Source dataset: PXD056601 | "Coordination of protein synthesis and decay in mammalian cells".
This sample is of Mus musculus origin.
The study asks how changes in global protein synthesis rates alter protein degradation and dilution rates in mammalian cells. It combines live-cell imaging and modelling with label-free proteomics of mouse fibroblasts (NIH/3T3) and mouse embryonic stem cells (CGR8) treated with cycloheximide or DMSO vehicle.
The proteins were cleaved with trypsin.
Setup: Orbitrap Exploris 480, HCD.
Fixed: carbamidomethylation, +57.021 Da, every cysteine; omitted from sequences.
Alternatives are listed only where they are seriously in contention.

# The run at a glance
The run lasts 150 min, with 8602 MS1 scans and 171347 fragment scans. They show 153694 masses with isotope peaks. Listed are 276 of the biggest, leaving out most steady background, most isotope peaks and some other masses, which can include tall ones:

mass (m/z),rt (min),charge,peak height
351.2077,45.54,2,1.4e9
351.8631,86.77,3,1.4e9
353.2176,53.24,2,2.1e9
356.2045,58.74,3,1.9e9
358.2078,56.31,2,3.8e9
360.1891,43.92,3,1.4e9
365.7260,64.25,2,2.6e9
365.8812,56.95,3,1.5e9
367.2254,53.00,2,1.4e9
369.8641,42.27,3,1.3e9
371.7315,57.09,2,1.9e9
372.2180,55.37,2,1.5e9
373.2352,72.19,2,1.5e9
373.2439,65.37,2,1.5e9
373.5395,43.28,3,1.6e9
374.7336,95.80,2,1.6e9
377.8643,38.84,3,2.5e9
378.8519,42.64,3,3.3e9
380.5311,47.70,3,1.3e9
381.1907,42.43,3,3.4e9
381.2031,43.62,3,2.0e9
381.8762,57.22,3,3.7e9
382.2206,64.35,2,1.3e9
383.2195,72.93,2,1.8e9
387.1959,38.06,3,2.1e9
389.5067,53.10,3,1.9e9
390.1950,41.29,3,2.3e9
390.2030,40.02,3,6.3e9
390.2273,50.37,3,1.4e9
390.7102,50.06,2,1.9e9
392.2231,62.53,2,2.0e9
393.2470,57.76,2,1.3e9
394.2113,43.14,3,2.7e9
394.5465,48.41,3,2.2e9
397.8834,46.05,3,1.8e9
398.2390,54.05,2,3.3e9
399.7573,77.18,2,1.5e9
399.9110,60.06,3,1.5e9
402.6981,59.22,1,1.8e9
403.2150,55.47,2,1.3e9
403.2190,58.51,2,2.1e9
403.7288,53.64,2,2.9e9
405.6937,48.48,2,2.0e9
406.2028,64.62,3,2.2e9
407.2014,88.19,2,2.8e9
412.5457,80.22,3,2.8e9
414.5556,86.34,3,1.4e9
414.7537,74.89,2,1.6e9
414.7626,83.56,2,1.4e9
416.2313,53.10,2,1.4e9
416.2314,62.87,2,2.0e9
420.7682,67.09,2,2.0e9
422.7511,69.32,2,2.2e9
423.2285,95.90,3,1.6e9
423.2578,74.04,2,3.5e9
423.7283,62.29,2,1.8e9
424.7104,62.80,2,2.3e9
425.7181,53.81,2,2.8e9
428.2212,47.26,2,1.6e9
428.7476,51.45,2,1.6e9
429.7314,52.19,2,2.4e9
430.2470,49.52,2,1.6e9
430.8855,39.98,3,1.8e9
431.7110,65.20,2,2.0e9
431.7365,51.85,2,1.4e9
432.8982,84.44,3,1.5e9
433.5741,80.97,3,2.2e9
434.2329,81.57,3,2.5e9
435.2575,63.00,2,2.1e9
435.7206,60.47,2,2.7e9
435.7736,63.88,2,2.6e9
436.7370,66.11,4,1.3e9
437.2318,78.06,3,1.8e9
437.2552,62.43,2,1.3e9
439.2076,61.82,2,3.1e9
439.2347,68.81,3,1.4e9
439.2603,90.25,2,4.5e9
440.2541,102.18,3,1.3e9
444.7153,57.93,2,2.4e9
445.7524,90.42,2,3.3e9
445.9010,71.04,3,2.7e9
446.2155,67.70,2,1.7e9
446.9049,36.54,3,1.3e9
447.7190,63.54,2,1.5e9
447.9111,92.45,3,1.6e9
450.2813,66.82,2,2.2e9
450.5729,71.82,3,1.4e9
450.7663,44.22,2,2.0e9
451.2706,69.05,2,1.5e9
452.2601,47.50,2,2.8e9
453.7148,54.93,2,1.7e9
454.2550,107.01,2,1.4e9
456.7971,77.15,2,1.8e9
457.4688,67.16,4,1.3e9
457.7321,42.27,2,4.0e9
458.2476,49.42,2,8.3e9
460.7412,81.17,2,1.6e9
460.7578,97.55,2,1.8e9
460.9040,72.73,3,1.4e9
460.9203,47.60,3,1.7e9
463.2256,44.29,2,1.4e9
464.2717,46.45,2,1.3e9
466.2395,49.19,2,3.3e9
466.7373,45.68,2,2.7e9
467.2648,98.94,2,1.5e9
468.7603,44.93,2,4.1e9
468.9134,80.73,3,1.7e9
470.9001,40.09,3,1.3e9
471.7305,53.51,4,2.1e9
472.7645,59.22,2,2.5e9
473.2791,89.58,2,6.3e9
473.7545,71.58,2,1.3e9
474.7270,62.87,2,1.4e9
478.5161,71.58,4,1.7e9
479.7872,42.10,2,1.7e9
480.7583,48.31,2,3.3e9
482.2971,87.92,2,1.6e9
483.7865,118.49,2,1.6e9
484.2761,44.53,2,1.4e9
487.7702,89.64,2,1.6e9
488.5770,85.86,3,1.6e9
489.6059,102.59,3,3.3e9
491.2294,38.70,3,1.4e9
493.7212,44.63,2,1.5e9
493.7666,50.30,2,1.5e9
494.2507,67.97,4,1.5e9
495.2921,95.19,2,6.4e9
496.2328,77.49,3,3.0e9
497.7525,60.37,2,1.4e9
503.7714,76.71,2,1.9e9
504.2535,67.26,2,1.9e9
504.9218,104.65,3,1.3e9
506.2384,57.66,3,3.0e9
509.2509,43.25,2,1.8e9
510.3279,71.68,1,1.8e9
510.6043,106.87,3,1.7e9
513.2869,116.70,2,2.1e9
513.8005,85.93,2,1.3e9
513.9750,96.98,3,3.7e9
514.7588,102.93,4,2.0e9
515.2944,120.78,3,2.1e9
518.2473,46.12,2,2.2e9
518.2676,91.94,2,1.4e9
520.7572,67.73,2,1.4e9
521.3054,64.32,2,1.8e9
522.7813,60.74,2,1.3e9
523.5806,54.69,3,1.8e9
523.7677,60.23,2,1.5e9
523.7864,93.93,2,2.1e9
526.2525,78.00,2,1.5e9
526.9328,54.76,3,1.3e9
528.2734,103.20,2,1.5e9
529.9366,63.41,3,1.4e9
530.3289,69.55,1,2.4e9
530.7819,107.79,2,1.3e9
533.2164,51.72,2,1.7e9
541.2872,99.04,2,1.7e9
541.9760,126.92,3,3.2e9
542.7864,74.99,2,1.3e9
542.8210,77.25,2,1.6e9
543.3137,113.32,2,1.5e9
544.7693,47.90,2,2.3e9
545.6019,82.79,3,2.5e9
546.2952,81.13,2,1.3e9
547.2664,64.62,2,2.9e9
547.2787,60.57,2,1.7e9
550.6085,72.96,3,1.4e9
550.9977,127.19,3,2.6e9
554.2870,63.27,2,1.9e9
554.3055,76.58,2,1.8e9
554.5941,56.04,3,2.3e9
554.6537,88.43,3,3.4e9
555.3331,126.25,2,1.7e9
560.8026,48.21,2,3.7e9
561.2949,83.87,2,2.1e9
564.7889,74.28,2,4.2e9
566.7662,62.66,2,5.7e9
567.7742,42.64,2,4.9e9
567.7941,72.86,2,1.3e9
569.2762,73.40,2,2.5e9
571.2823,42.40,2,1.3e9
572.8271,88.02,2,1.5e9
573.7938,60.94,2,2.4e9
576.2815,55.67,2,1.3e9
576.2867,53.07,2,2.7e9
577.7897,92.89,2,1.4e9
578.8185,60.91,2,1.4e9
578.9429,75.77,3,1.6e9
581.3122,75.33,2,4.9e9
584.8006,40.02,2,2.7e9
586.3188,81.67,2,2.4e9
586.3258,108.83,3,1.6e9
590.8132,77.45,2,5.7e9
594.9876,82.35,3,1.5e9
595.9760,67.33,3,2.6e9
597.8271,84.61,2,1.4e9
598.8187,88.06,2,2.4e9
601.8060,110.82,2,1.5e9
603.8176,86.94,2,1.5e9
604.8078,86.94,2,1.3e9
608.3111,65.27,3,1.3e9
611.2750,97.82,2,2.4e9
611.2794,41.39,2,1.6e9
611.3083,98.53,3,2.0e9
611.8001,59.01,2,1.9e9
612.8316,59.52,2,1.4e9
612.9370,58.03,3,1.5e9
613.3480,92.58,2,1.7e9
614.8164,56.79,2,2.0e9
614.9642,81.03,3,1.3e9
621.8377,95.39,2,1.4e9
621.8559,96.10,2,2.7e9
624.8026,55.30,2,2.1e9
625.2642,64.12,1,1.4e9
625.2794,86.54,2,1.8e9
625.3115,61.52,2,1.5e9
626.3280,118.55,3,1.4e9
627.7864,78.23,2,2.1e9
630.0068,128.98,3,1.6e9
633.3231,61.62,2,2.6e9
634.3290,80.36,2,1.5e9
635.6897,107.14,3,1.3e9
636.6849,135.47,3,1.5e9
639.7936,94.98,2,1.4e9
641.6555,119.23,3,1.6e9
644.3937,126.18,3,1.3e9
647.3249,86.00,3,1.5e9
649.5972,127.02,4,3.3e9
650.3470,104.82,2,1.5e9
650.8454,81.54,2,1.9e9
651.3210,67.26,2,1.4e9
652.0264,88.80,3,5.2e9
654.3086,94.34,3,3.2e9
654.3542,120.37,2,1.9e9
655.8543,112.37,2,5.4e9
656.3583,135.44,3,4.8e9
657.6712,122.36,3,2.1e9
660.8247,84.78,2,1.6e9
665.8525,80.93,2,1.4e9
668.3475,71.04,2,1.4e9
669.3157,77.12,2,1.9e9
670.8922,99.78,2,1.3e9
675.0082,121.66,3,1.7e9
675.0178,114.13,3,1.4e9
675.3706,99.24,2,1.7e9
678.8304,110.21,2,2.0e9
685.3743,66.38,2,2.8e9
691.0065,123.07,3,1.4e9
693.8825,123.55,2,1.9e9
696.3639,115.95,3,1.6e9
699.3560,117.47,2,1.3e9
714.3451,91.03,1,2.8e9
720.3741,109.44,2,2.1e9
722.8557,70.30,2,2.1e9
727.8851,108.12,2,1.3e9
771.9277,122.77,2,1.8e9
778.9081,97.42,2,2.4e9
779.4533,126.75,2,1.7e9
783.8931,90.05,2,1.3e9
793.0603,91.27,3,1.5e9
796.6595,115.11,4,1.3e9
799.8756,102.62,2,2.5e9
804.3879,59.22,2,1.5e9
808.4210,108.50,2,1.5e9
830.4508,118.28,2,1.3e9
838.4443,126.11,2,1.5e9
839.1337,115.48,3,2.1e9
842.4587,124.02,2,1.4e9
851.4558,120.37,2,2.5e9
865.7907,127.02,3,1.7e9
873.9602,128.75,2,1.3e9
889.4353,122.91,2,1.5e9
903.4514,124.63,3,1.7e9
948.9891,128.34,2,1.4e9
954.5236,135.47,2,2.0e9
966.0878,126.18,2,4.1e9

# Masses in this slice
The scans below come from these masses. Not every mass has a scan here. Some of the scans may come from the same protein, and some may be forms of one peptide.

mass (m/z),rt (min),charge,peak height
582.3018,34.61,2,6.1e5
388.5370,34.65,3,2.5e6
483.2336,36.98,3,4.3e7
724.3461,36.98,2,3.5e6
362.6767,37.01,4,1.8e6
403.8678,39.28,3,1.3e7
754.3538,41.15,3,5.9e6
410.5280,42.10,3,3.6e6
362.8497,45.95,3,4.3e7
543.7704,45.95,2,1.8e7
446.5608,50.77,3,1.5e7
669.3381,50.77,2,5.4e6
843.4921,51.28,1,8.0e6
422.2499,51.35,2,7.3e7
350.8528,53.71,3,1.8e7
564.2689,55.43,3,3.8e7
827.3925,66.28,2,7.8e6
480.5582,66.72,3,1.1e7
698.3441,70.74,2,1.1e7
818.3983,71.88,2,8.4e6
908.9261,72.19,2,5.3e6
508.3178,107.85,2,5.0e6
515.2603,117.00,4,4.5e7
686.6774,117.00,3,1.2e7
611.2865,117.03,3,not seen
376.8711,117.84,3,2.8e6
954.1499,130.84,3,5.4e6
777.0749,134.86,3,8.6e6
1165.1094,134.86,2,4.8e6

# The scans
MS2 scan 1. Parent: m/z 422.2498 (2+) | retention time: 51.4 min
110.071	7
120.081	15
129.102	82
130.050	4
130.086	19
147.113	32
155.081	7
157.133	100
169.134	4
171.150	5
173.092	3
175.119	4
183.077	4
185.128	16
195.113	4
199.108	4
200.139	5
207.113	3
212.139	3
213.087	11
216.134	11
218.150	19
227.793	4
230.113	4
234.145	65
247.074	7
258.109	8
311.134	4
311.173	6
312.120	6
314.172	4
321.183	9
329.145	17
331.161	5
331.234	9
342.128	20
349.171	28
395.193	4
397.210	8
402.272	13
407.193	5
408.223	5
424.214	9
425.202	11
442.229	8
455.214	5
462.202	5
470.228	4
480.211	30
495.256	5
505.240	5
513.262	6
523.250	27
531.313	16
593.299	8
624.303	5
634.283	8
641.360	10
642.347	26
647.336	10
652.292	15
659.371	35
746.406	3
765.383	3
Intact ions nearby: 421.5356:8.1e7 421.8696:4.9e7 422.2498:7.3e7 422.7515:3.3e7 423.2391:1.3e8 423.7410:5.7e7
Annotation: 129.102 y1-18; 130.086 y1-17; 147.113 y1; 157.133 a2; 185.128 b2; 200.139 y2-18; 218.150 y2; 230.113 internal QE-28; 258.109 internal QE; 311.134 internal QEA-18; 314.172 internal EAL; 321.183 y6-18^2; 329.145 internal QEA; 331.234 y3; 402.272 y4; 424.214 b4-18; 425.202 b4-17; 442.229 b4; 495.256 b5-18; 513.262 b5; 531.313 y5; 641.360 y6-18; 642.347 y6-17; 659.371 y6
Plausible peptides: {"AIQEALAK": "99%"}

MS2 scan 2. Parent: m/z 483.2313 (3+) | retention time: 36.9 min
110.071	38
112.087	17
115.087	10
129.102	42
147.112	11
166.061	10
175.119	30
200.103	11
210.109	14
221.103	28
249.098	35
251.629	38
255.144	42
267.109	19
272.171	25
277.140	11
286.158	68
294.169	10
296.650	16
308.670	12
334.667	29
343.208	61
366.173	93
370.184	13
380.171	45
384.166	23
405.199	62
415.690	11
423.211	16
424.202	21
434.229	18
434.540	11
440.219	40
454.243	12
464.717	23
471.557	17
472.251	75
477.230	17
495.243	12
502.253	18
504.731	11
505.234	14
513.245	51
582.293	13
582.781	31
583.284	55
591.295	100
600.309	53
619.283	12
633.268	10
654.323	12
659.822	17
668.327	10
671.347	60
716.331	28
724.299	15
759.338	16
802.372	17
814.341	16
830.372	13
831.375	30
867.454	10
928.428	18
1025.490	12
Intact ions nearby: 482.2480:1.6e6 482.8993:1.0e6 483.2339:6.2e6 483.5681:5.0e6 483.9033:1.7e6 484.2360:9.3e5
Annotation: 110.071 immonium H; 112.087 immonium R-17; 175.119 y1; 200.103 internal AQ; 249.098 b2-18; 251.629 b4-18^2; 255.144 y2-17; 267.109 b2; 272.171 y2; 294.169 internal HR; 343.208 y3; 380.171 b6-18^2; 405.199 b3-18; 415.690 b7-18^2; 423.211 b3; 440.219 y11^3; 454.243 y4-18; 464.717 y8^2; 472.251 y4; 477.230 parent-18^3; 502.253 b4-18; 504.731 y9-17^2; 505.234 y9-17^2+i; 513.245 y9^2; 582.293 y5-18; 582.781 y10-17^2; 583.284 y5-17; 591.295 y10^2; 600.309 y5; 654.323 y6-17; 659.822 y11^2; 671.347 y6; 759.338 b6-18; 830.372 b7-18; 831.375 y7; 928.428 y8; 1025.490 y9
Plausible peptides: {"EHRPPCAQEAPR": "99%"}

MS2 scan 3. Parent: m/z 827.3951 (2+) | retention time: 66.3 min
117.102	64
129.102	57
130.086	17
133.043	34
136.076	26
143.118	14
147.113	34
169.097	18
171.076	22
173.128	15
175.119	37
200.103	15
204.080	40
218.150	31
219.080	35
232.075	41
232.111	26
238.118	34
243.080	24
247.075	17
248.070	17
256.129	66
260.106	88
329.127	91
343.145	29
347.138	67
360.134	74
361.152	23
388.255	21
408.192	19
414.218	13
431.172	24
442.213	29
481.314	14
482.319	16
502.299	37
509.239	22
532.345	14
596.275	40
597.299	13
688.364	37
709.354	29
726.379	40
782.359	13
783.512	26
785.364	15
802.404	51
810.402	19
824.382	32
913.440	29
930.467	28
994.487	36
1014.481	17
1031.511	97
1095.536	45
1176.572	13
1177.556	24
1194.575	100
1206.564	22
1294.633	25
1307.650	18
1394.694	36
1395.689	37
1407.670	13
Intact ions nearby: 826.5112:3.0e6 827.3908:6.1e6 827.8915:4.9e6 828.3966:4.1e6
Annotation: 129.102 y1-18; 130.086 y1-17; 133.043 immonium C(cam); 136.076 immonium Y; 147.113 y1; 218.150 y2; 232.111 a2; 248.070 internal CS; 260.106 b2; 329.127 b3-18; 343.145 internal CSI-18; 347.138 b3; 361.152 internal CSI; 388.255 y4; 442.213 b4-18; 502.299 y5; 688.364 y7; 802.404 y8; 913.440 y9-17; 930.467 y9; 1014.481 y10-17; 1031.511 y10; 1176.572 y11-18; 1177.556 y11-17; 1194.575 y11; 1307.650 y12; 1394.694 y13; 1395.689 y13+i
Plausible peptides: {"VCSIYTQNGENGLAK": "99%"}

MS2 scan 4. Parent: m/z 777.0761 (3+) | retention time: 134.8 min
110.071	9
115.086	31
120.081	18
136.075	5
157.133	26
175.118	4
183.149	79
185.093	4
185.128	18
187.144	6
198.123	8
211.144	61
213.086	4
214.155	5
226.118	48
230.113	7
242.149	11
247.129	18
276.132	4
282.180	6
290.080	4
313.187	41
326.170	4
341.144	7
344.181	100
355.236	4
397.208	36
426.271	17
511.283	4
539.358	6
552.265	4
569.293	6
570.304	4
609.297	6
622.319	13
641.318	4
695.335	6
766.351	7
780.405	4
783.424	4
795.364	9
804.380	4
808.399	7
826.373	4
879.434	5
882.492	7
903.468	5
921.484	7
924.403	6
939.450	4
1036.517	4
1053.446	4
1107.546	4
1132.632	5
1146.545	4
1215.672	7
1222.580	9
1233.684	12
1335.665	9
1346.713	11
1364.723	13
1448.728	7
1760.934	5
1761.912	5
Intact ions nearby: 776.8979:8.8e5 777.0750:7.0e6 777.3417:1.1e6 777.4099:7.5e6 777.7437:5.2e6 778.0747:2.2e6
Annotation: 110.071 immonium H; 157.133 a2; 185.128 b2; 247.129 y2; 282.180 internal PIA; 313.187 b3; 326.170 y3-18; 341.144 internal DPQ; 344.181 y3; 355.236 internal LQL; 397.208 internal PIAD; 426.271 b4; 539.358 b5; 552.265 y5-17; 569.293 y5; 622.319 internal PIADPQ; 783.424 b7; 882.492 b8; 1132.632 b10; 1215.672 b11-18; 1233.684 b11; 1346.713 b12-18; 1364.723 b12; 1760.934 b16
Plausible peptides: {"ALQLLDEVLHTMPIADPQPLD": "99%"}
Probable co-eluting peptide: AFVHWYVGEGMEEGEFSEAR (3+, m/z 777.34): 175.118 y1; 609.297 y5; 641.318 b5; 795.364 y7; 804.380 b6; 924.403 y8; 1053.446 y9

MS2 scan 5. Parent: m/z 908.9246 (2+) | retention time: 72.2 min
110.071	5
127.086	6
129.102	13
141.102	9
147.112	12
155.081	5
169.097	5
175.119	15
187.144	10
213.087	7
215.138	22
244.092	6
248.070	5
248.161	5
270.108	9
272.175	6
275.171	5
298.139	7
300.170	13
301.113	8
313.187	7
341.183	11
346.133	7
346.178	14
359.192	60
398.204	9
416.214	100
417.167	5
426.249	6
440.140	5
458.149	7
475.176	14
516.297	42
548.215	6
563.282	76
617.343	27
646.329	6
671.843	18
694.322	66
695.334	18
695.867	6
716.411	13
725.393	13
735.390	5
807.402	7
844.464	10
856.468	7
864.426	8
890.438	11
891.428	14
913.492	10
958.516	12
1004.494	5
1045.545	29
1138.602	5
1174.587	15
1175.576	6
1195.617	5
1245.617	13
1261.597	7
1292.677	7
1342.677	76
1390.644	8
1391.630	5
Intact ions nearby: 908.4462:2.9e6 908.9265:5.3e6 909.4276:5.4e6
Annotation: 175.119 y1; 298.139 internal EPA; 301.113 internal GNE; 346.133 b4; 458.149 b5-17; 475.176 b5; 516.297 y4; 617.343 y5; 671.843 y12^2; 716.411 y6; 844.464 y7; 958.516 y8; 1045.545 y9; 1174.587 y10; 1245.617 y11; 1342.677 y12
Plausible peptides: {"SSGNEPAESNQVTPMLR": "99%"}

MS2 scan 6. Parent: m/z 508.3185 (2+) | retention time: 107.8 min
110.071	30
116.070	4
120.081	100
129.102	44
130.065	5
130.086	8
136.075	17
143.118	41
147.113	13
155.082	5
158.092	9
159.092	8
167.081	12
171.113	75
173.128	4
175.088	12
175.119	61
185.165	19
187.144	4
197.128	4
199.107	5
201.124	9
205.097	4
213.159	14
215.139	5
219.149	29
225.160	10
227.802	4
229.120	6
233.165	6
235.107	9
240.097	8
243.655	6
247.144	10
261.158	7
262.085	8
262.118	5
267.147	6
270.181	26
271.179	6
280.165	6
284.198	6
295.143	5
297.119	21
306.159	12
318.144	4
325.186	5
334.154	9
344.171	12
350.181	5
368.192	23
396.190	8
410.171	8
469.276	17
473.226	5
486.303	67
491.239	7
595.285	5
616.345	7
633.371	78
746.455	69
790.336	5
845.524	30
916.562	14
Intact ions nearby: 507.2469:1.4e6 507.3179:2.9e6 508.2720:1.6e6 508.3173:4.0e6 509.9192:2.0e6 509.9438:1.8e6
Annotation: 120.081 immonium F; 143.118 a2; 158.092 y1-17; 171.113 b2; 175.119 y1; 185.165 internal VL-28; 187.144 internal TL-28; 197.128 internal TL-18; 199.107 internal PT; 213.159 internal VL; 215.139 internal TL; 233.165 internal LF-28; 243.655 y4^2; 261.158 internal LF; 270.181 b3; 271.179 y2-17; 284.198 internal AVL; 469.276 y4-17; 486.303 y4; 616.345 y5-17; 633.371 y5; 746.455 y6; 845.524 y7; 916.562 y8
Plausible peptides: {"VAVLFPTLR": "99%"}

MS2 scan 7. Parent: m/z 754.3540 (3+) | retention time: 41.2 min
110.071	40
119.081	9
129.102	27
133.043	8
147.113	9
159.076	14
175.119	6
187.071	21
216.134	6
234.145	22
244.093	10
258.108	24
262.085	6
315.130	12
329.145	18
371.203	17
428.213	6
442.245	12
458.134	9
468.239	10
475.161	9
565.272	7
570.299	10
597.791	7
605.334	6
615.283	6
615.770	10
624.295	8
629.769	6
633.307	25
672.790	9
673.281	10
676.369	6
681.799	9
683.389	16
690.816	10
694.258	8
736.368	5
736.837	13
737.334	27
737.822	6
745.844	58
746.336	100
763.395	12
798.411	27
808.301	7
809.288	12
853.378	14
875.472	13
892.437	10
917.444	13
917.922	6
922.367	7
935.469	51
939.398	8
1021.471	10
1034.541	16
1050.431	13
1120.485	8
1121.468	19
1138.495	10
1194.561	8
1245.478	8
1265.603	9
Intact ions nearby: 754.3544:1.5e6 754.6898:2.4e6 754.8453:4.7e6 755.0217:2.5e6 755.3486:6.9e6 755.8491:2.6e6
Annotation: 129.102 y1-18; 147.113 y1; 159.076 a2; 187.071 b2; 258.108 b3; 329.145 b4; 428.213 b5; 763.395 y7; 853.378 y15^2; 892.437 y8; 1021.471 y9
Plausible peptides: {"DAAAVKPTENNEEESASKQDK": "99%"}

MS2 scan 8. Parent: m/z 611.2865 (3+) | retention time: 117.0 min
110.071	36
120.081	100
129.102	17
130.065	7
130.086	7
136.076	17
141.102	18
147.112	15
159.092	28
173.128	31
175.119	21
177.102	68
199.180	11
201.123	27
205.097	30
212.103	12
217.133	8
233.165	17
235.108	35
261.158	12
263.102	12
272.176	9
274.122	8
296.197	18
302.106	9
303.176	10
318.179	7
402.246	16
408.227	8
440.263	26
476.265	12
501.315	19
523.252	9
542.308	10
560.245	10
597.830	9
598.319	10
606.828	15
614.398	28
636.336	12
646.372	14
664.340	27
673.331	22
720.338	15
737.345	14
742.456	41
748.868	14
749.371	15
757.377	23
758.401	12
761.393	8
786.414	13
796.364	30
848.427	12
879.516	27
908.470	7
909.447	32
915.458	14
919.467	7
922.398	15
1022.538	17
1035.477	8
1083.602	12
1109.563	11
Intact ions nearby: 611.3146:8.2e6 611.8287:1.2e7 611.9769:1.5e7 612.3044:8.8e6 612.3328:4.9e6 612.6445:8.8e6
Annotation: 110.071 immonium H; 120.081 immonium F; 175.119 y1; 217.133 a2; 235.108 y4-17^2; 720.338 y6; 737.345 y13^2; 922.398 y8; 1035.477 y9
Plausible peptides: {"FPNPFGHLSDSFSHSR": "75%", "another sequence or form": "25%"}

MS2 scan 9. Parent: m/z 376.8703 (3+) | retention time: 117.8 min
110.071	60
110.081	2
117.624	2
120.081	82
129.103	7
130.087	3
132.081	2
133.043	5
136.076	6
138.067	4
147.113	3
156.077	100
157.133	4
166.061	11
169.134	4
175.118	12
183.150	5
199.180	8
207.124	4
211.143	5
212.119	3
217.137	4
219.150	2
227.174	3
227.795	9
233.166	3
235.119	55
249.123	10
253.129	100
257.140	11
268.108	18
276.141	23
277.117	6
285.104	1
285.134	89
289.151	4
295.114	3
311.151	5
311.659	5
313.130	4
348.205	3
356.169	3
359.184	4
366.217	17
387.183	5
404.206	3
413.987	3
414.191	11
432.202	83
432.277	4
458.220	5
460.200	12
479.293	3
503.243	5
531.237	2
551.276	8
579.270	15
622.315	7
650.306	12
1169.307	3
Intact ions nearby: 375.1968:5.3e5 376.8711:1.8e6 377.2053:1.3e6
Annotation: 110.071 immonium H; 120.081 immonium F; 138.067 y1-18; 156.077 y1; 183.150 internal LP-28; 199.180 internal LL-28; 211.143 internal LP; 227.174 internal LL; 235.119 y2-18; 253.129 y2; 257.140 a2; 285.134 b2; 348.205 y3-18; 404.206 a3; 414.191 b3-18; 432.202 b3; 479.293 y4; 551.276 a4; 579.270 b4; 622.315 a5; 650.306 b5
Plausible peptides: {"FHFFALLPH": "99%"}

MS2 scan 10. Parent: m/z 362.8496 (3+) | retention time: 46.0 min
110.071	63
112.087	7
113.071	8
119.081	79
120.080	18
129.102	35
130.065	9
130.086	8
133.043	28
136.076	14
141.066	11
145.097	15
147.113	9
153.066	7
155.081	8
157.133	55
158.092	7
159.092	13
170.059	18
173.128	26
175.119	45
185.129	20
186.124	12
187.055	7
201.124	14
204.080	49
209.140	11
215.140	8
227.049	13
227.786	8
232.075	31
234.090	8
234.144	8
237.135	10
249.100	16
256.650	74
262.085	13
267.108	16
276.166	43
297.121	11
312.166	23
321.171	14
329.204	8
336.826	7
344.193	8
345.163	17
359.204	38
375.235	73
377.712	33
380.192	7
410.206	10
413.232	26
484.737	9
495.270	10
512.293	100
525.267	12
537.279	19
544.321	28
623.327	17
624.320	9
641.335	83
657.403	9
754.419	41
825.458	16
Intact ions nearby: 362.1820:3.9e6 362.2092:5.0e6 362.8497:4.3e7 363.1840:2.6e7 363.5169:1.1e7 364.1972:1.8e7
Annotation: 110.071 immonium H; 112.087 immonium R-17; 133.043 immonium C(cam); 157.133 internal AL-28; 158.092 y1-17; 173.128 internal VT-28; 175.119 y1; 185.129 internal AL; 201.124 internal VT; 204.080 internal CA-28; 209.140 internal HV-28; 232.075 internal CA; 234.090 a2; 237.135 internal HV; 249.100 internal EH-18; 256.650 y4^2; 262.085 b2; 267.108 internal EH; 276.166 y2; 312.166 y5-18^2; 321.171 y5^2; 375.235 y3; 377.712 y6^2; 380.192 internal LEH; 413.232 y7^2; 484.737 y8-17^2; 495.270 y4-17; 512.293 y4; 623.327 y5-18; 641.335 y5; 754.419 y6; 825.458 y7
Plausible peptides: {"TCALEHVTR": "99%"}

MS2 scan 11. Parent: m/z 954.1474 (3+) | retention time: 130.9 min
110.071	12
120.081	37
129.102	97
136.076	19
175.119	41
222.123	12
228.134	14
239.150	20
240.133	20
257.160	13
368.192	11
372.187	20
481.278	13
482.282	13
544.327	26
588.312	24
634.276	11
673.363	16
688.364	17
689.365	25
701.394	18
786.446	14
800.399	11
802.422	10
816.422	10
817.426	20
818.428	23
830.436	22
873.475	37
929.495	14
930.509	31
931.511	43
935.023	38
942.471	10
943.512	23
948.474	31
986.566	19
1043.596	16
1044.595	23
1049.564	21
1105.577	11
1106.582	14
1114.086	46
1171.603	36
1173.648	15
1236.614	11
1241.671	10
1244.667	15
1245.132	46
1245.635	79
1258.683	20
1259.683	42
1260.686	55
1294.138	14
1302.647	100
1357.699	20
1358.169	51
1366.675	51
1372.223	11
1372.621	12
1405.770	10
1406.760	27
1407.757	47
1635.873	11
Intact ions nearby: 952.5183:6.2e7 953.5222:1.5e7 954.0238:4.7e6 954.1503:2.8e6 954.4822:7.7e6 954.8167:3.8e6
Annotation: 120.081 b2-18^2; 175.119 y1; 239.150 b2-18; 240.133 b2-17; 257.160 b2; 372.187 b3; 544.327 y5; 634.276 b5; 673.363 y6; 786.446 y7; 800.399 b13-17^2; 873.475 y8; 935.023 y16^2; 948.474 parent-17^3; 986.566 y9; 1049.564 y18^2; 1105.577 y19-17^2; 1114.086 y19^2; 1171.603 y20^2; 1236.614 y21-17^2; 1244.667 y11; 1245.132 y21^2; 1245.635 y21^2+i; 1294.138 y22-17^2; 1302.647 y22^2; 1358.169 y23-17^2; 1366.675 y23^2
Plausible peptides: {"KQDFDENDILRELEELSLEAQGIR": "99%"}

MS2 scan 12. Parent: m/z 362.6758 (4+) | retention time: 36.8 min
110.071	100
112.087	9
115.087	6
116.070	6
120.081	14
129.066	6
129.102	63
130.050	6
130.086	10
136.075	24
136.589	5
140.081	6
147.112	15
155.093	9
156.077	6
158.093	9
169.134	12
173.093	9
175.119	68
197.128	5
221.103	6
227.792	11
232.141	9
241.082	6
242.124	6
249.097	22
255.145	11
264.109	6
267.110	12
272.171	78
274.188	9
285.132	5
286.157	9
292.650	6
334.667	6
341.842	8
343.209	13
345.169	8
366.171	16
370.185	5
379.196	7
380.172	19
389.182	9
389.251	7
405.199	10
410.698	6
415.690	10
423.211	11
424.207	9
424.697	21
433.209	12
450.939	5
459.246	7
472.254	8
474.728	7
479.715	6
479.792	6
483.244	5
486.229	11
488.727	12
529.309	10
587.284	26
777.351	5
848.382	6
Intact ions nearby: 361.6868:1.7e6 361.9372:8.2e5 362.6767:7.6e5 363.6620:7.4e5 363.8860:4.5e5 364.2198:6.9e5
The same neutral mass as scan 2, at another charge and at about the same time. Shared peaks include scan 2's b2, b3, y1, y2, y3 and y4.
Annotation: 110.071 immonium H; 112.087 immonium R-17; 136.589 y2^2; 158.093 y1-17; 175.119 y1; 249.097 b2-18; 255.145 y2-17; 267.110 b2; 272.171 y2; 343.209 y3; 380.172 b6-18^2; 389.182 b6^2; 405.199 b3-18; 415.690 b7-18^2; 423.211 b3; 424.697 b7^2; 472.254 y4; 479.715 b8-18^2; 488.727 b8^2; 777.351 b6; 848.382 b7
Plausible peptides: {"EHRPPCAQEAPR": "99%"}

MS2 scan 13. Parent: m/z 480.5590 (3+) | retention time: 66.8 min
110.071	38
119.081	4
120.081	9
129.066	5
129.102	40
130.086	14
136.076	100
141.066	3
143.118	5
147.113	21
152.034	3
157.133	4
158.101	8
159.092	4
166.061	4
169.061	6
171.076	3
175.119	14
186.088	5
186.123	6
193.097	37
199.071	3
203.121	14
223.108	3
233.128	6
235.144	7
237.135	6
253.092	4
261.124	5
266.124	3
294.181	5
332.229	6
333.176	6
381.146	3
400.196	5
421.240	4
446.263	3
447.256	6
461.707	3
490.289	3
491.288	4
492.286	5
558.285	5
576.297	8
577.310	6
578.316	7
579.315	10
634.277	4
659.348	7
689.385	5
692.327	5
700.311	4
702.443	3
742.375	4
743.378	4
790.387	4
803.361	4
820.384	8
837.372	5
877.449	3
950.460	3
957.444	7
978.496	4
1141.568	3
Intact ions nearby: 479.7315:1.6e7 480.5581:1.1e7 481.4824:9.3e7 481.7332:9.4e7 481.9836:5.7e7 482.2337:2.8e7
Annotation: 110.071 immonium H; 129.102 y1-18; 130.086 y1-17; 136.076 immonium Y; 147.113 y1; 193.097 a2; 237.135 internal VH; 266.124 internal HQ; 333.176 y3; 400.196 internal YVH; 446.263 y4; 692.327 y6; 803.361 y7-17; 820.384 y7; 957.444 y8
Plausible peptides: {"GYYVHQDMLGEK": "99%"}
Probable co-eluting peptide: GQTCVVHYTGMLEDGKK (4+, m/z 481.48): 186.088 b2; 332.229 y3; 447.256 y4; 576.297 y5; 689.385 y6; 877.449 y8; 978.496 y9

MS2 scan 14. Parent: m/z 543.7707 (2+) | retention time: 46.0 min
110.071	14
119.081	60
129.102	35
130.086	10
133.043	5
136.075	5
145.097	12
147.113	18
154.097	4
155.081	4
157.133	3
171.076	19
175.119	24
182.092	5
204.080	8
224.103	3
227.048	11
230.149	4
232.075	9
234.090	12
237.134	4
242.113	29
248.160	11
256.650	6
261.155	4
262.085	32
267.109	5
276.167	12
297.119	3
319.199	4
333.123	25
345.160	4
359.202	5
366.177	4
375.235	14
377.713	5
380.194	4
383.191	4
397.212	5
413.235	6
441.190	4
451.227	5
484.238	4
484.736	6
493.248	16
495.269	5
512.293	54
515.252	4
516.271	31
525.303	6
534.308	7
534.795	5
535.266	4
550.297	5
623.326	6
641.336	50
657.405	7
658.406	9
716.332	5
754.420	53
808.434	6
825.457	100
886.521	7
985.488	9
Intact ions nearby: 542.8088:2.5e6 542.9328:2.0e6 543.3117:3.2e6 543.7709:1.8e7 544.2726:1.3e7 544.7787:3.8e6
The same neutral mass as scan 10, in a different charge state and at about the same time. Recurring here: scan 10's y3, y4, y4^2, y5, y6, y6^2, y7 and y7^2.
Annotation: 110.071 immonium H; 133.043 immonium C(cam); 175.119 y1; 204.080 internal CA-28; 232.075 internal CA; 234.090 a2; 237.134 internal HV; 256.650 y4^2; 262.085 b2; 267.109 internal EH; 276.167 y2; 333.123 b3; 345.160 internal CAL; 366.177 internal EHV; 375.235 y3; 377.713 y6^2; 380.194 internal LEH; 413.235 y7^2; 451.227 internal ALEH; 484.238 y8-18^2; 484.736 y8-17^2; 493.248 y8^2; 495.269 y4-17; 512.293 y4; 623.326 y5-18; 641.336 y5; 754.420 y6; 808.434 y7-17; 825.457 y7; 985.488 y8
Plausible peptides: {"TCALEHVTR": "99%"}

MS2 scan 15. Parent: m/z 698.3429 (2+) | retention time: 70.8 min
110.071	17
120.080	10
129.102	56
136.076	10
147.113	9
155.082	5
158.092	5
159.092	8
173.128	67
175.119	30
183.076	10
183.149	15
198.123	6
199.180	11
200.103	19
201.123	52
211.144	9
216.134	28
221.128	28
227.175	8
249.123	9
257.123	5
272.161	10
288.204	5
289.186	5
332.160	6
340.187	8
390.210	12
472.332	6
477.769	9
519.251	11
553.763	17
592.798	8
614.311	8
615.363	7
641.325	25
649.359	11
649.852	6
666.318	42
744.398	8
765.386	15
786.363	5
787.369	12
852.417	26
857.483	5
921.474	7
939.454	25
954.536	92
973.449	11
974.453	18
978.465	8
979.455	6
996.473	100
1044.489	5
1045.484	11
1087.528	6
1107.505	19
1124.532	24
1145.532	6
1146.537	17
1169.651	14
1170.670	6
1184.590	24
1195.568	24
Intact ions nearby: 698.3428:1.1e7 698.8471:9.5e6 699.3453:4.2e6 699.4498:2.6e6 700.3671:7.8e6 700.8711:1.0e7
Annotation: 120.080 immonium F; 158.092 y1-17; 173.128 a2; 175.119 y1; 200.103 internal AQ; 201.123 b2; 257.123 internal AQG; 272.161 b3; 390.210 y3; 519.251 y4; 553.763 y10-18^2; 666.318 y5; 765.386 y6; 852.417 y7; 939.454 y8; 978.465 y9-18; 979.455 y9-17; 996.473 y9; 1107.505 y10-17; 1124.532 y10; 1195.568 y11
Plausible peptides: {"SLAQGSSVFENTR": "99%"}

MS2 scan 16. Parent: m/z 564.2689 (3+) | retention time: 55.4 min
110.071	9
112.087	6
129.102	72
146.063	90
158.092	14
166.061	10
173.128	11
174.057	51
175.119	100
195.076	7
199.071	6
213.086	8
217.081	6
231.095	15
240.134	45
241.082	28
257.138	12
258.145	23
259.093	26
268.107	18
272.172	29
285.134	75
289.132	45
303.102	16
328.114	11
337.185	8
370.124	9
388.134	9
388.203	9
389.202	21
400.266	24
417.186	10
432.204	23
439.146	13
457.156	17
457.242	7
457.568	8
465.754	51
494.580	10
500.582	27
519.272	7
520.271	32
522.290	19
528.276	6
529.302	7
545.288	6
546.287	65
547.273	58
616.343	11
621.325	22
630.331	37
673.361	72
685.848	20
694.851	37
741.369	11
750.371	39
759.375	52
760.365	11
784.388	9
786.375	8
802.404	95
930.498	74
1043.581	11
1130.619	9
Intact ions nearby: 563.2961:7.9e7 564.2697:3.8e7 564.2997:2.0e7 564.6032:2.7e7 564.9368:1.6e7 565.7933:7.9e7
Annotation: 112.087 immonium R-17; 146.063 a1; 158.092 y1-17; 174.057 b1; 175.119 y1; 199.071 internal ES-18; 217.081 internal ES; 231.095 internal EE-28; 240.134 internal KE-18; 241.082 internal EE-18; 258.145 internal KE; 259.093 internal EE; 272.172 y2; 303.102 b2; 337.185 y6^2; 370.124 internal EEE-18; 388.134 internal EEE; 400.266 y3; 457.242 y8-17^2; 465.754 y8^2; 522.290 y9^2; 529.302 y4; 616.343 y5; 621.325 y11-18^2; 630.331 y11^2; 673.361 y6; 685.848 y12-18^2; 694.851 y12^2; 750.371 y13-18^2; 759.375 y13^2; 784.388 y7-18; 802.404 y7; 930.498 y8; 1043.581 y9; 1130.619 y10
Plausible peptides: {"(+42.01)-MEEESIKEGSEKPR": "99%"}

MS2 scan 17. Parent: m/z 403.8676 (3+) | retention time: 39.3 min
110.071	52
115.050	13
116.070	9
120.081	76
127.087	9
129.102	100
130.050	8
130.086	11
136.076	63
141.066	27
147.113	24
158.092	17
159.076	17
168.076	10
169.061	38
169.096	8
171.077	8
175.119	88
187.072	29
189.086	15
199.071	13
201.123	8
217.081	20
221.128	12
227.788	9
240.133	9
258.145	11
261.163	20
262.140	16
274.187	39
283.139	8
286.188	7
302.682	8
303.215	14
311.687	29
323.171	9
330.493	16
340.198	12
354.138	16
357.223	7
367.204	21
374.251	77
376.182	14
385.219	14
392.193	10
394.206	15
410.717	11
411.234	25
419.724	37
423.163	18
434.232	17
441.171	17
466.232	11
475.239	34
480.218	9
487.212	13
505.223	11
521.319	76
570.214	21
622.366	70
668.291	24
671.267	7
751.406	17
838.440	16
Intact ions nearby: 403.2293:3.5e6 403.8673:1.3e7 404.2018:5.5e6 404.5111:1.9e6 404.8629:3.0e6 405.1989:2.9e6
Annotation: 115.050 internal GG; 120.081 immonium F; 158.092 a2; 159.076 internal GE-28; 168.076 b2-18; 169.061 b2-17; 175.119 y1; 187.072 internal GE; 189.086 internal ES-28; 199.071 internal ES-18; 217.081 internal ES; 261.163 y4^2; 286.188 y2-17; 302.682 y5-18^2; 303.215 y2; 311.687 y5^2; 354.138 b4-18; 357.223 y3-17; 367.204 y6-18^2; 374.251 y3; 410.717 y7-18^2; 419.724 y7^2; 441.171 b5-18; 475.239 y8-18^2; 521.319 y4; 570.214 b6-18; 622.366 y5; 671.267 b7-18; 751.406 y6; 838.440 y7
Plausible peptides: {"QGGESETFAKR": "99%"}

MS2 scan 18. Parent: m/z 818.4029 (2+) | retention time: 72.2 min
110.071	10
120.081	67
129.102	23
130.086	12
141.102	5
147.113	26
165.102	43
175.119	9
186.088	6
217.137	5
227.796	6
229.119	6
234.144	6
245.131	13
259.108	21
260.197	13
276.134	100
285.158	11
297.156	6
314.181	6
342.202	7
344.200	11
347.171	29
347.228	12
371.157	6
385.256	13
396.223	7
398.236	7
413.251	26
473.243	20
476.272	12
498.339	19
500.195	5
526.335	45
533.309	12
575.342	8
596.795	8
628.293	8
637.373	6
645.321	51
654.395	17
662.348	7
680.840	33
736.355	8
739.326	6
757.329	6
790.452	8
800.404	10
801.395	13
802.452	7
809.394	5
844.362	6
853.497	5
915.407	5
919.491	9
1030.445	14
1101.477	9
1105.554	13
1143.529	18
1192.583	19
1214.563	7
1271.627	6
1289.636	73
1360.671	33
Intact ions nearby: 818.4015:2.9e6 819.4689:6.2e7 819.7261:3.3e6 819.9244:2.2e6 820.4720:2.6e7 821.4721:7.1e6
Annotation: 120.081 immonium F; 129.102 y1-18; 130.086 y1-17; 147.113 y1; 259.108 b2-17; 260.197 y2; 276.134 b2; 297.156 internal QAP; 347.171 b3; 371.157 internal PSGE; 500.195 internal PSGEE; 533.309 y4; 596.795 y10^2; 628.293 internal PSGEEK; 645.321 y11^2; 662.348 y5; 680.840 y12^2; 790.452 y6; 809.394 parent-18^2; 919.491 y7; 1105.554 y9; 1192.583 y10; 1271.627 y11-18; 1289.636 y11; 1360.671 y12
Plausible peptides: {"FQAPSGEEKESWIK": "99%"}

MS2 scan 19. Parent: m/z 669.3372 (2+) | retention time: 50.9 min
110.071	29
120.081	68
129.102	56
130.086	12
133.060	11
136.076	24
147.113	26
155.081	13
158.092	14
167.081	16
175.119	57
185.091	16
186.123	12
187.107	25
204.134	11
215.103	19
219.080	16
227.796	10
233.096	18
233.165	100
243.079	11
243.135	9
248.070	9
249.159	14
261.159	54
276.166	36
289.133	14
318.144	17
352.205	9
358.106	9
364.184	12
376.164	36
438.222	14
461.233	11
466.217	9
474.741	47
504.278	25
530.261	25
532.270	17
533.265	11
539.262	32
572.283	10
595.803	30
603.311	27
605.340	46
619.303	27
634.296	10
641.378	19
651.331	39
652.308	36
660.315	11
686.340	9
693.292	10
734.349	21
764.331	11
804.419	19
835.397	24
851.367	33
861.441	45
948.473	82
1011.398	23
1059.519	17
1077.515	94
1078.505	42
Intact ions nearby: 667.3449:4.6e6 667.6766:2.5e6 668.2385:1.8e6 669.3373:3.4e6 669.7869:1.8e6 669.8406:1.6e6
Annotation: 120.081 immonium F; 158.092 y1-17; 175.119 y1; 186.123 internal GK; 187.107 internal DV-28; 215.103 internal DV; 233.165 a2; 243.135 internal LE; 261.159 b2; 276.166 y2; 474.741 y9^2; 504.278 y4; 530.261 y10-18^2; 539.262 y10^2; 595.803 y11^2; 619.303 y5; 804.419 y7; 861.441 y8; 948.473 y9; 1077.515 y10
Plausible peptides: {"FLESGGKDVETR": "99%"}

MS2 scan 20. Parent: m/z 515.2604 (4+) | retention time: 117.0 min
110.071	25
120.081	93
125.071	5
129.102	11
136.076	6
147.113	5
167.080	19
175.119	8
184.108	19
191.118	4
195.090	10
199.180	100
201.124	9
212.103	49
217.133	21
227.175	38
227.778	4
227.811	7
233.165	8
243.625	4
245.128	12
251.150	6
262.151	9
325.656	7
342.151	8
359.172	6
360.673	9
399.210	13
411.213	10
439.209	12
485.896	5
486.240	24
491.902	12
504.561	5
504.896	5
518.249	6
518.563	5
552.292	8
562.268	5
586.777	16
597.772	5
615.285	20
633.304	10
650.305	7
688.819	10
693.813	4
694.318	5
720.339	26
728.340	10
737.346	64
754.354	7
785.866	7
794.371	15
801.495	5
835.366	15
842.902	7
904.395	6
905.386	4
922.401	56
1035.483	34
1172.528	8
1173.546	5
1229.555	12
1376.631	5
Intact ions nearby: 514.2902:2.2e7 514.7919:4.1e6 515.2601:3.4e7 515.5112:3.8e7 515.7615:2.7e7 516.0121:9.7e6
Annotation: 110.071 immonium H; 120.081 immonium F; 175.119 y1; 184.108 internal PN-28; 199.180 a2; 201.124 internal LS; 212.103 internal PN; 227.175 b2; 243.625 y4^2; 245.128 y2-17; 251.150 internal HL; 262.151 y2; 359.172 internal FPN; 360.673 y6^2; 399.210 y3; 439.209 internal PFGH; 486.240 y4; 491.902 y13^3; 518.249 y9^2; 552.292 internal PFGHL; 562.268 y15^3; 586.777 y10^2; 615.285 y11^2; 633.304 y5; 650.305 internal PNPFGH; 688.819 y12^2; 720.339 y6; 728.340 y13-18^2; 737.346 y13^2; 785.866 y14-17^2; 794.371 y14^2; 835.366 y7; 842.902 y15^2; 904.395 y8-18; 905.386 y8-17; 922.401 y8; 1035.483 y9; 1172.528 y10; 1229.555 y11; 1376.631 y12
Plausible peptides: {"LIFPNPFGHLSDSFSHSR": "99%"}

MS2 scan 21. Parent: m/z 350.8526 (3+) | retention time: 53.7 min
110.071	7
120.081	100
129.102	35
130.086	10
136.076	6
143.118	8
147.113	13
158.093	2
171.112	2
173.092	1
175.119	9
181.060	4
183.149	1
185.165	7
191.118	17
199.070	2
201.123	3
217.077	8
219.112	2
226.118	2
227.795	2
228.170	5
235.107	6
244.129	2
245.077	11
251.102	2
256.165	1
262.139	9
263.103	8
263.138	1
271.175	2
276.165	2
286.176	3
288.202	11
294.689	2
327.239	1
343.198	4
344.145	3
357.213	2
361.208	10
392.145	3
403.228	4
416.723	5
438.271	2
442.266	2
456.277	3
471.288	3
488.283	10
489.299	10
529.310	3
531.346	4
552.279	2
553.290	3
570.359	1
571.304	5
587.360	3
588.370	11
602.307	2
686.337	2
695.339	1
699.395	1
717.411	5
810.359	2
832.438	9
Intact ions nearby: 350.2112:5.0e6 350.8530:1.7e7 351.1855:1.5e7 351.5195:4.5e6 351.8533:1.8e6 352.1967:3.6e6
Annotation: 120.081 immonium F; 129.102 y1-18; 130.086 y1-17; 147.113 y1; 191.118 a2; 219.112 b2; 228.170 internal VK; 235.107 internal FD-28; 244.129 y2-18; 245.077 internal DE; 262.139 y2; 263.103 internal FD; 286.176 y5-17^2; 294.689 y5^2; 327.239 internal VKV; 343.198 y3-18; 344.145 internal DEV; 357.213 internal EVK; 361.208 y3; 392.145 internal FDE; 416.723 y7^2; 442.266 internal VKVD; 456.277 internal EVKV; 471.288 y4-18; 489.299 y4; 570.359 y5-18; 588.370 y5; 699.395 y6-18; 717.411 y6; 832.438 y7
Plausible peptides: {"AFDEVKVDK": "99%"}

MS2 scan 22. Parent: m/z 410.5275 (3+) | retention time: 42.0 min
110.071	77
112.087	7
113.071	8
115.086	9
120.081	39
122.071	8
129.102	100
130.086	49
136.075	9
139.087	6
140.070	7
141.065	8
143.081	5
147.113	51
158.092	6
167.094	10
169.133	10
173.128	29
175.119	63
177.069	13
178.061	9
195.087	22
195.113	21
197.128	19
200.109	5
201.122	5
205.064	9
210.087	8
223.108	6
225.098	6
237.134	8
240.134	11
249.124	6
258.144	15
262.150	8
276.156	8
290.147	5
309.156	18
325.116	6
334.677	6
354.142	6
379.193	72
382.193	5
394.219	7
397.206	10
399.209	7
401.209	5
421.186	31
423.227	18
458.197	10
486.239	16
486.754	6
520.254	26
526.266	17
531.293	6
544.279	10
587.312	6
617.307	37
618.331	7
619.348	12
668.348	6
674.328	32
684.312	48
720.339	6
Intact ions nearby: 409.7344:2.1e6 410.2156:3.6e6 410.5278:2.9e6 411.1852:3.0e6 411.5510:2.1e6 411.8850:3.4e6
Compared with scan 20, this peptide measures about 828.45 Da lighter. The peaks in common include scan 20's y1, y2, y3, y4 and y6.
Annotation: 110.071 immonium H; 112.087 immonium R-17; 120.081 immonium F; 158.092 y1-17; 167.094 a2; 175.119 y1; 195.087 b2; 200.109 y3^2; 262.150 y2; 399.209 y3; 486.239 y4; 720.339 y6
Plausible peptides: {"GHLSDSFSHSR": "75%", "another sequence or form": "25%"}

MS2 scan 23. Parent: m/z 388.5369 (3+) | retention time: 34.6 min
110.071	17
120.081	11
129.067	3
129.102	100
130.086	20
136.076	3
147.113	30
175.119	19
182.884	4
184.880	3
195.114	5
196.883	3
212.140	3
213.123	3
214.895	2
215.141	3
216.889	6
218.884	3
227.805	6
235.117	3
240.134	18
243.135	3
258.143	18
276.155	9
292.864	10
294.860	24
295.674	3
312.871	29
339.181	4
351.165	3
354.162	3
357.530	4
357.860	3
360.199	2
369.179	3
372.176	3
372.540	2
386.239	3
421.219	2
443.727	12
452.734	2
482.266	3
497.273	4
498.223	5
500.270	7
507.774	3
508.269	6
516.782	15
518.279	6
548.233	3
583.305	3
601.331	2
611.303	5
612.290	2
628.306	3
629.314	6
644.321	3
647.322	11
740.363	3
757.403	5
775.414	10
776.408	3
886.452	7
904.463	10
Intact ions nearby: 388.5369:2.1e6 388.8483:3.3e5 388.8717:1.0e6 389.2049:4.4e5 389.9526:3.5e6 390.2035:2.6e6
Annotation: 129.102 y1-18; 130.086 y1-17; 147.113 y1; 258.143 y2-18; 276.155 y2; 354.162 internal EEL-18; 372.176 internal EEL; 386.239 internal KEK; 443.727 y7-18^2; 452.734 y7^2; 500.270 y4-18; 507.774 y8-18^2; 508.269 y8-17^2; 516.782 y8^2; 518.279 y4; 628.306 b5-18; 629.314 y5-18; 647.322 y5; 757.403 y6-18; 775.414 y6; 886.452 y7-18; 904.463 y7
Plausible peptides: {"MKEKEELEK": "99%"}

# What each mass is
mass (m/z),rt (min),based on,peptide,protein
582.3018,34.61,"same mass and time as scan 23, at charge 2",MKEKEELEK,Eif5b
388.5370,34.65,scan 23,MKEKEELEK,Eif5b
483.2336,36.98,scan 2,EHRPPCAQEAPR,Sqstm1
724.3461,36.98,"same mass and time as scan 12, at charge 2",EHRPPCAQEAPR,Sqstm1
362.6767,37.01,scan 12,EHRPPCAQEAPR,Sqstm1
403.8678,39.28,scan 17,QGGESETFAKR,Smad4
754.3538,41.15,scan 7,DAAAVKPTENNEEESASKQDK,Eif5b
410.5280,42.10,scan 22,GHLSDSFSHSR (uncertain),"Sqstm1, if the peptide is right"
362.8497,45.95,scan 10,TCALEHVTR,Plekho2
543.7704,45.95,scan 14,TCALEHVTR,Plekho2
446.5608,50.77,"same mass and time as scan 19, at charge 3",FLESGGKDVETR,Gulp1
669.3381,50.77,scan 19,FLESGGKDVETR,Gulp1
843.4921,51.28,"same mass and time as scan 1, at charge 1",AIQEALAK,Eif5b
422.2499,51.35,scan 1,AIQEALAK,Eif5b
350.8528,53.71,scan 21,AFDEVKVDK,Plekho2
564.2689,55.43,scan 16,(+42.01)-MEEESIKEGSEKPR,Plekho2
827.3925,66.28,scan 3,VCSIYTQNGENGLAK,Las1l
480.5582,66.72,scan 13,GYYVHQDMLGEK,Ndufaf7
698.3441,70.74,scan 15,SLAQGSSVFENTR,Las1l
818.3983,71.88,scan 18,FQAPSGEEKESWIK,Plekho2
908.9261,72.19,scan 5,SSGNEPAESNQVTPMLR,Ndufaf7
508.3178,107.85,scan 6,VAVLFPTLR,Sqstm1
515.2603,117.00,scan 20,LIFPNPFGHLSDSFSHSR,Sqstm1
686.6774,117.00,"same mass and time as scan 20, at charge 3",LIFPNPFGHLSDSFSHSR,Sqstm1
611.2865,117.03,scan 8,FPNPFGHLSDSFSHSR (uncertain),"Sqstm1, if the peptide is right"
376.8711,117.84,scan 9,FHFFALLPH,Ndufaf7
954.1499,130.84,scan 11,KQDFDENDILRELEELSLEAQGIR,Eif5b
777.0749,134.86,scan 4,ALQLLDEVLHTMPIADPQPLD,Smad4
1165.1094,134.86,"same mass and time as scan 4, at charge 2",ALQLLDEVLHTMPIADPQPLD,Smad4

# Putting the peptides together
- Scans 1, 7, 11 and 23: 4 peptides of Eukaryotic translation initiation factor 5B (Eif5b, Q05D44). These scans cover residues 50-73, 77-97, 254-262 and 342-349 of its 1216 residues.
- Scans 2, 6, 12 and 20: 3 peptides of Sequestosome-1 (Sqstm1, Q64337). These scans cover residues 51-59, 108-119 and 166-183 of its 442 residues. Scans 8 and 22 may belong here too.
- Scans 3 and 15: 2 peptides of Ribosomal biogenesis protein LAS1L (Las1l, A2BE28). These scans cover residues 487-501 and 653-665 of its 776 residues.
- Scans 4 and 17: 2 peptides of Mothers against decapentaplegic homolog 4 (Smad4, P97471). These scans cover residues 28-38 and 531-551 of its 551 residues.
- Scans 5, 9 and 13: 3 peptides of Protein arginine methyltransferase NDUFAF7, mitochondrial (Ndufaf7, Q9CWG8). These scans cover residues 24-40, 68-79 and 397-405 of its 436 residues.
- Scans 10, 14, 16, 18 and 21: 4 peptides of Pleckstrin homology domain-containing family O member 2 (Plekho2, Q8K124). These scans cover residues 1-14, 100-113 and 126-143 of its 495 residues.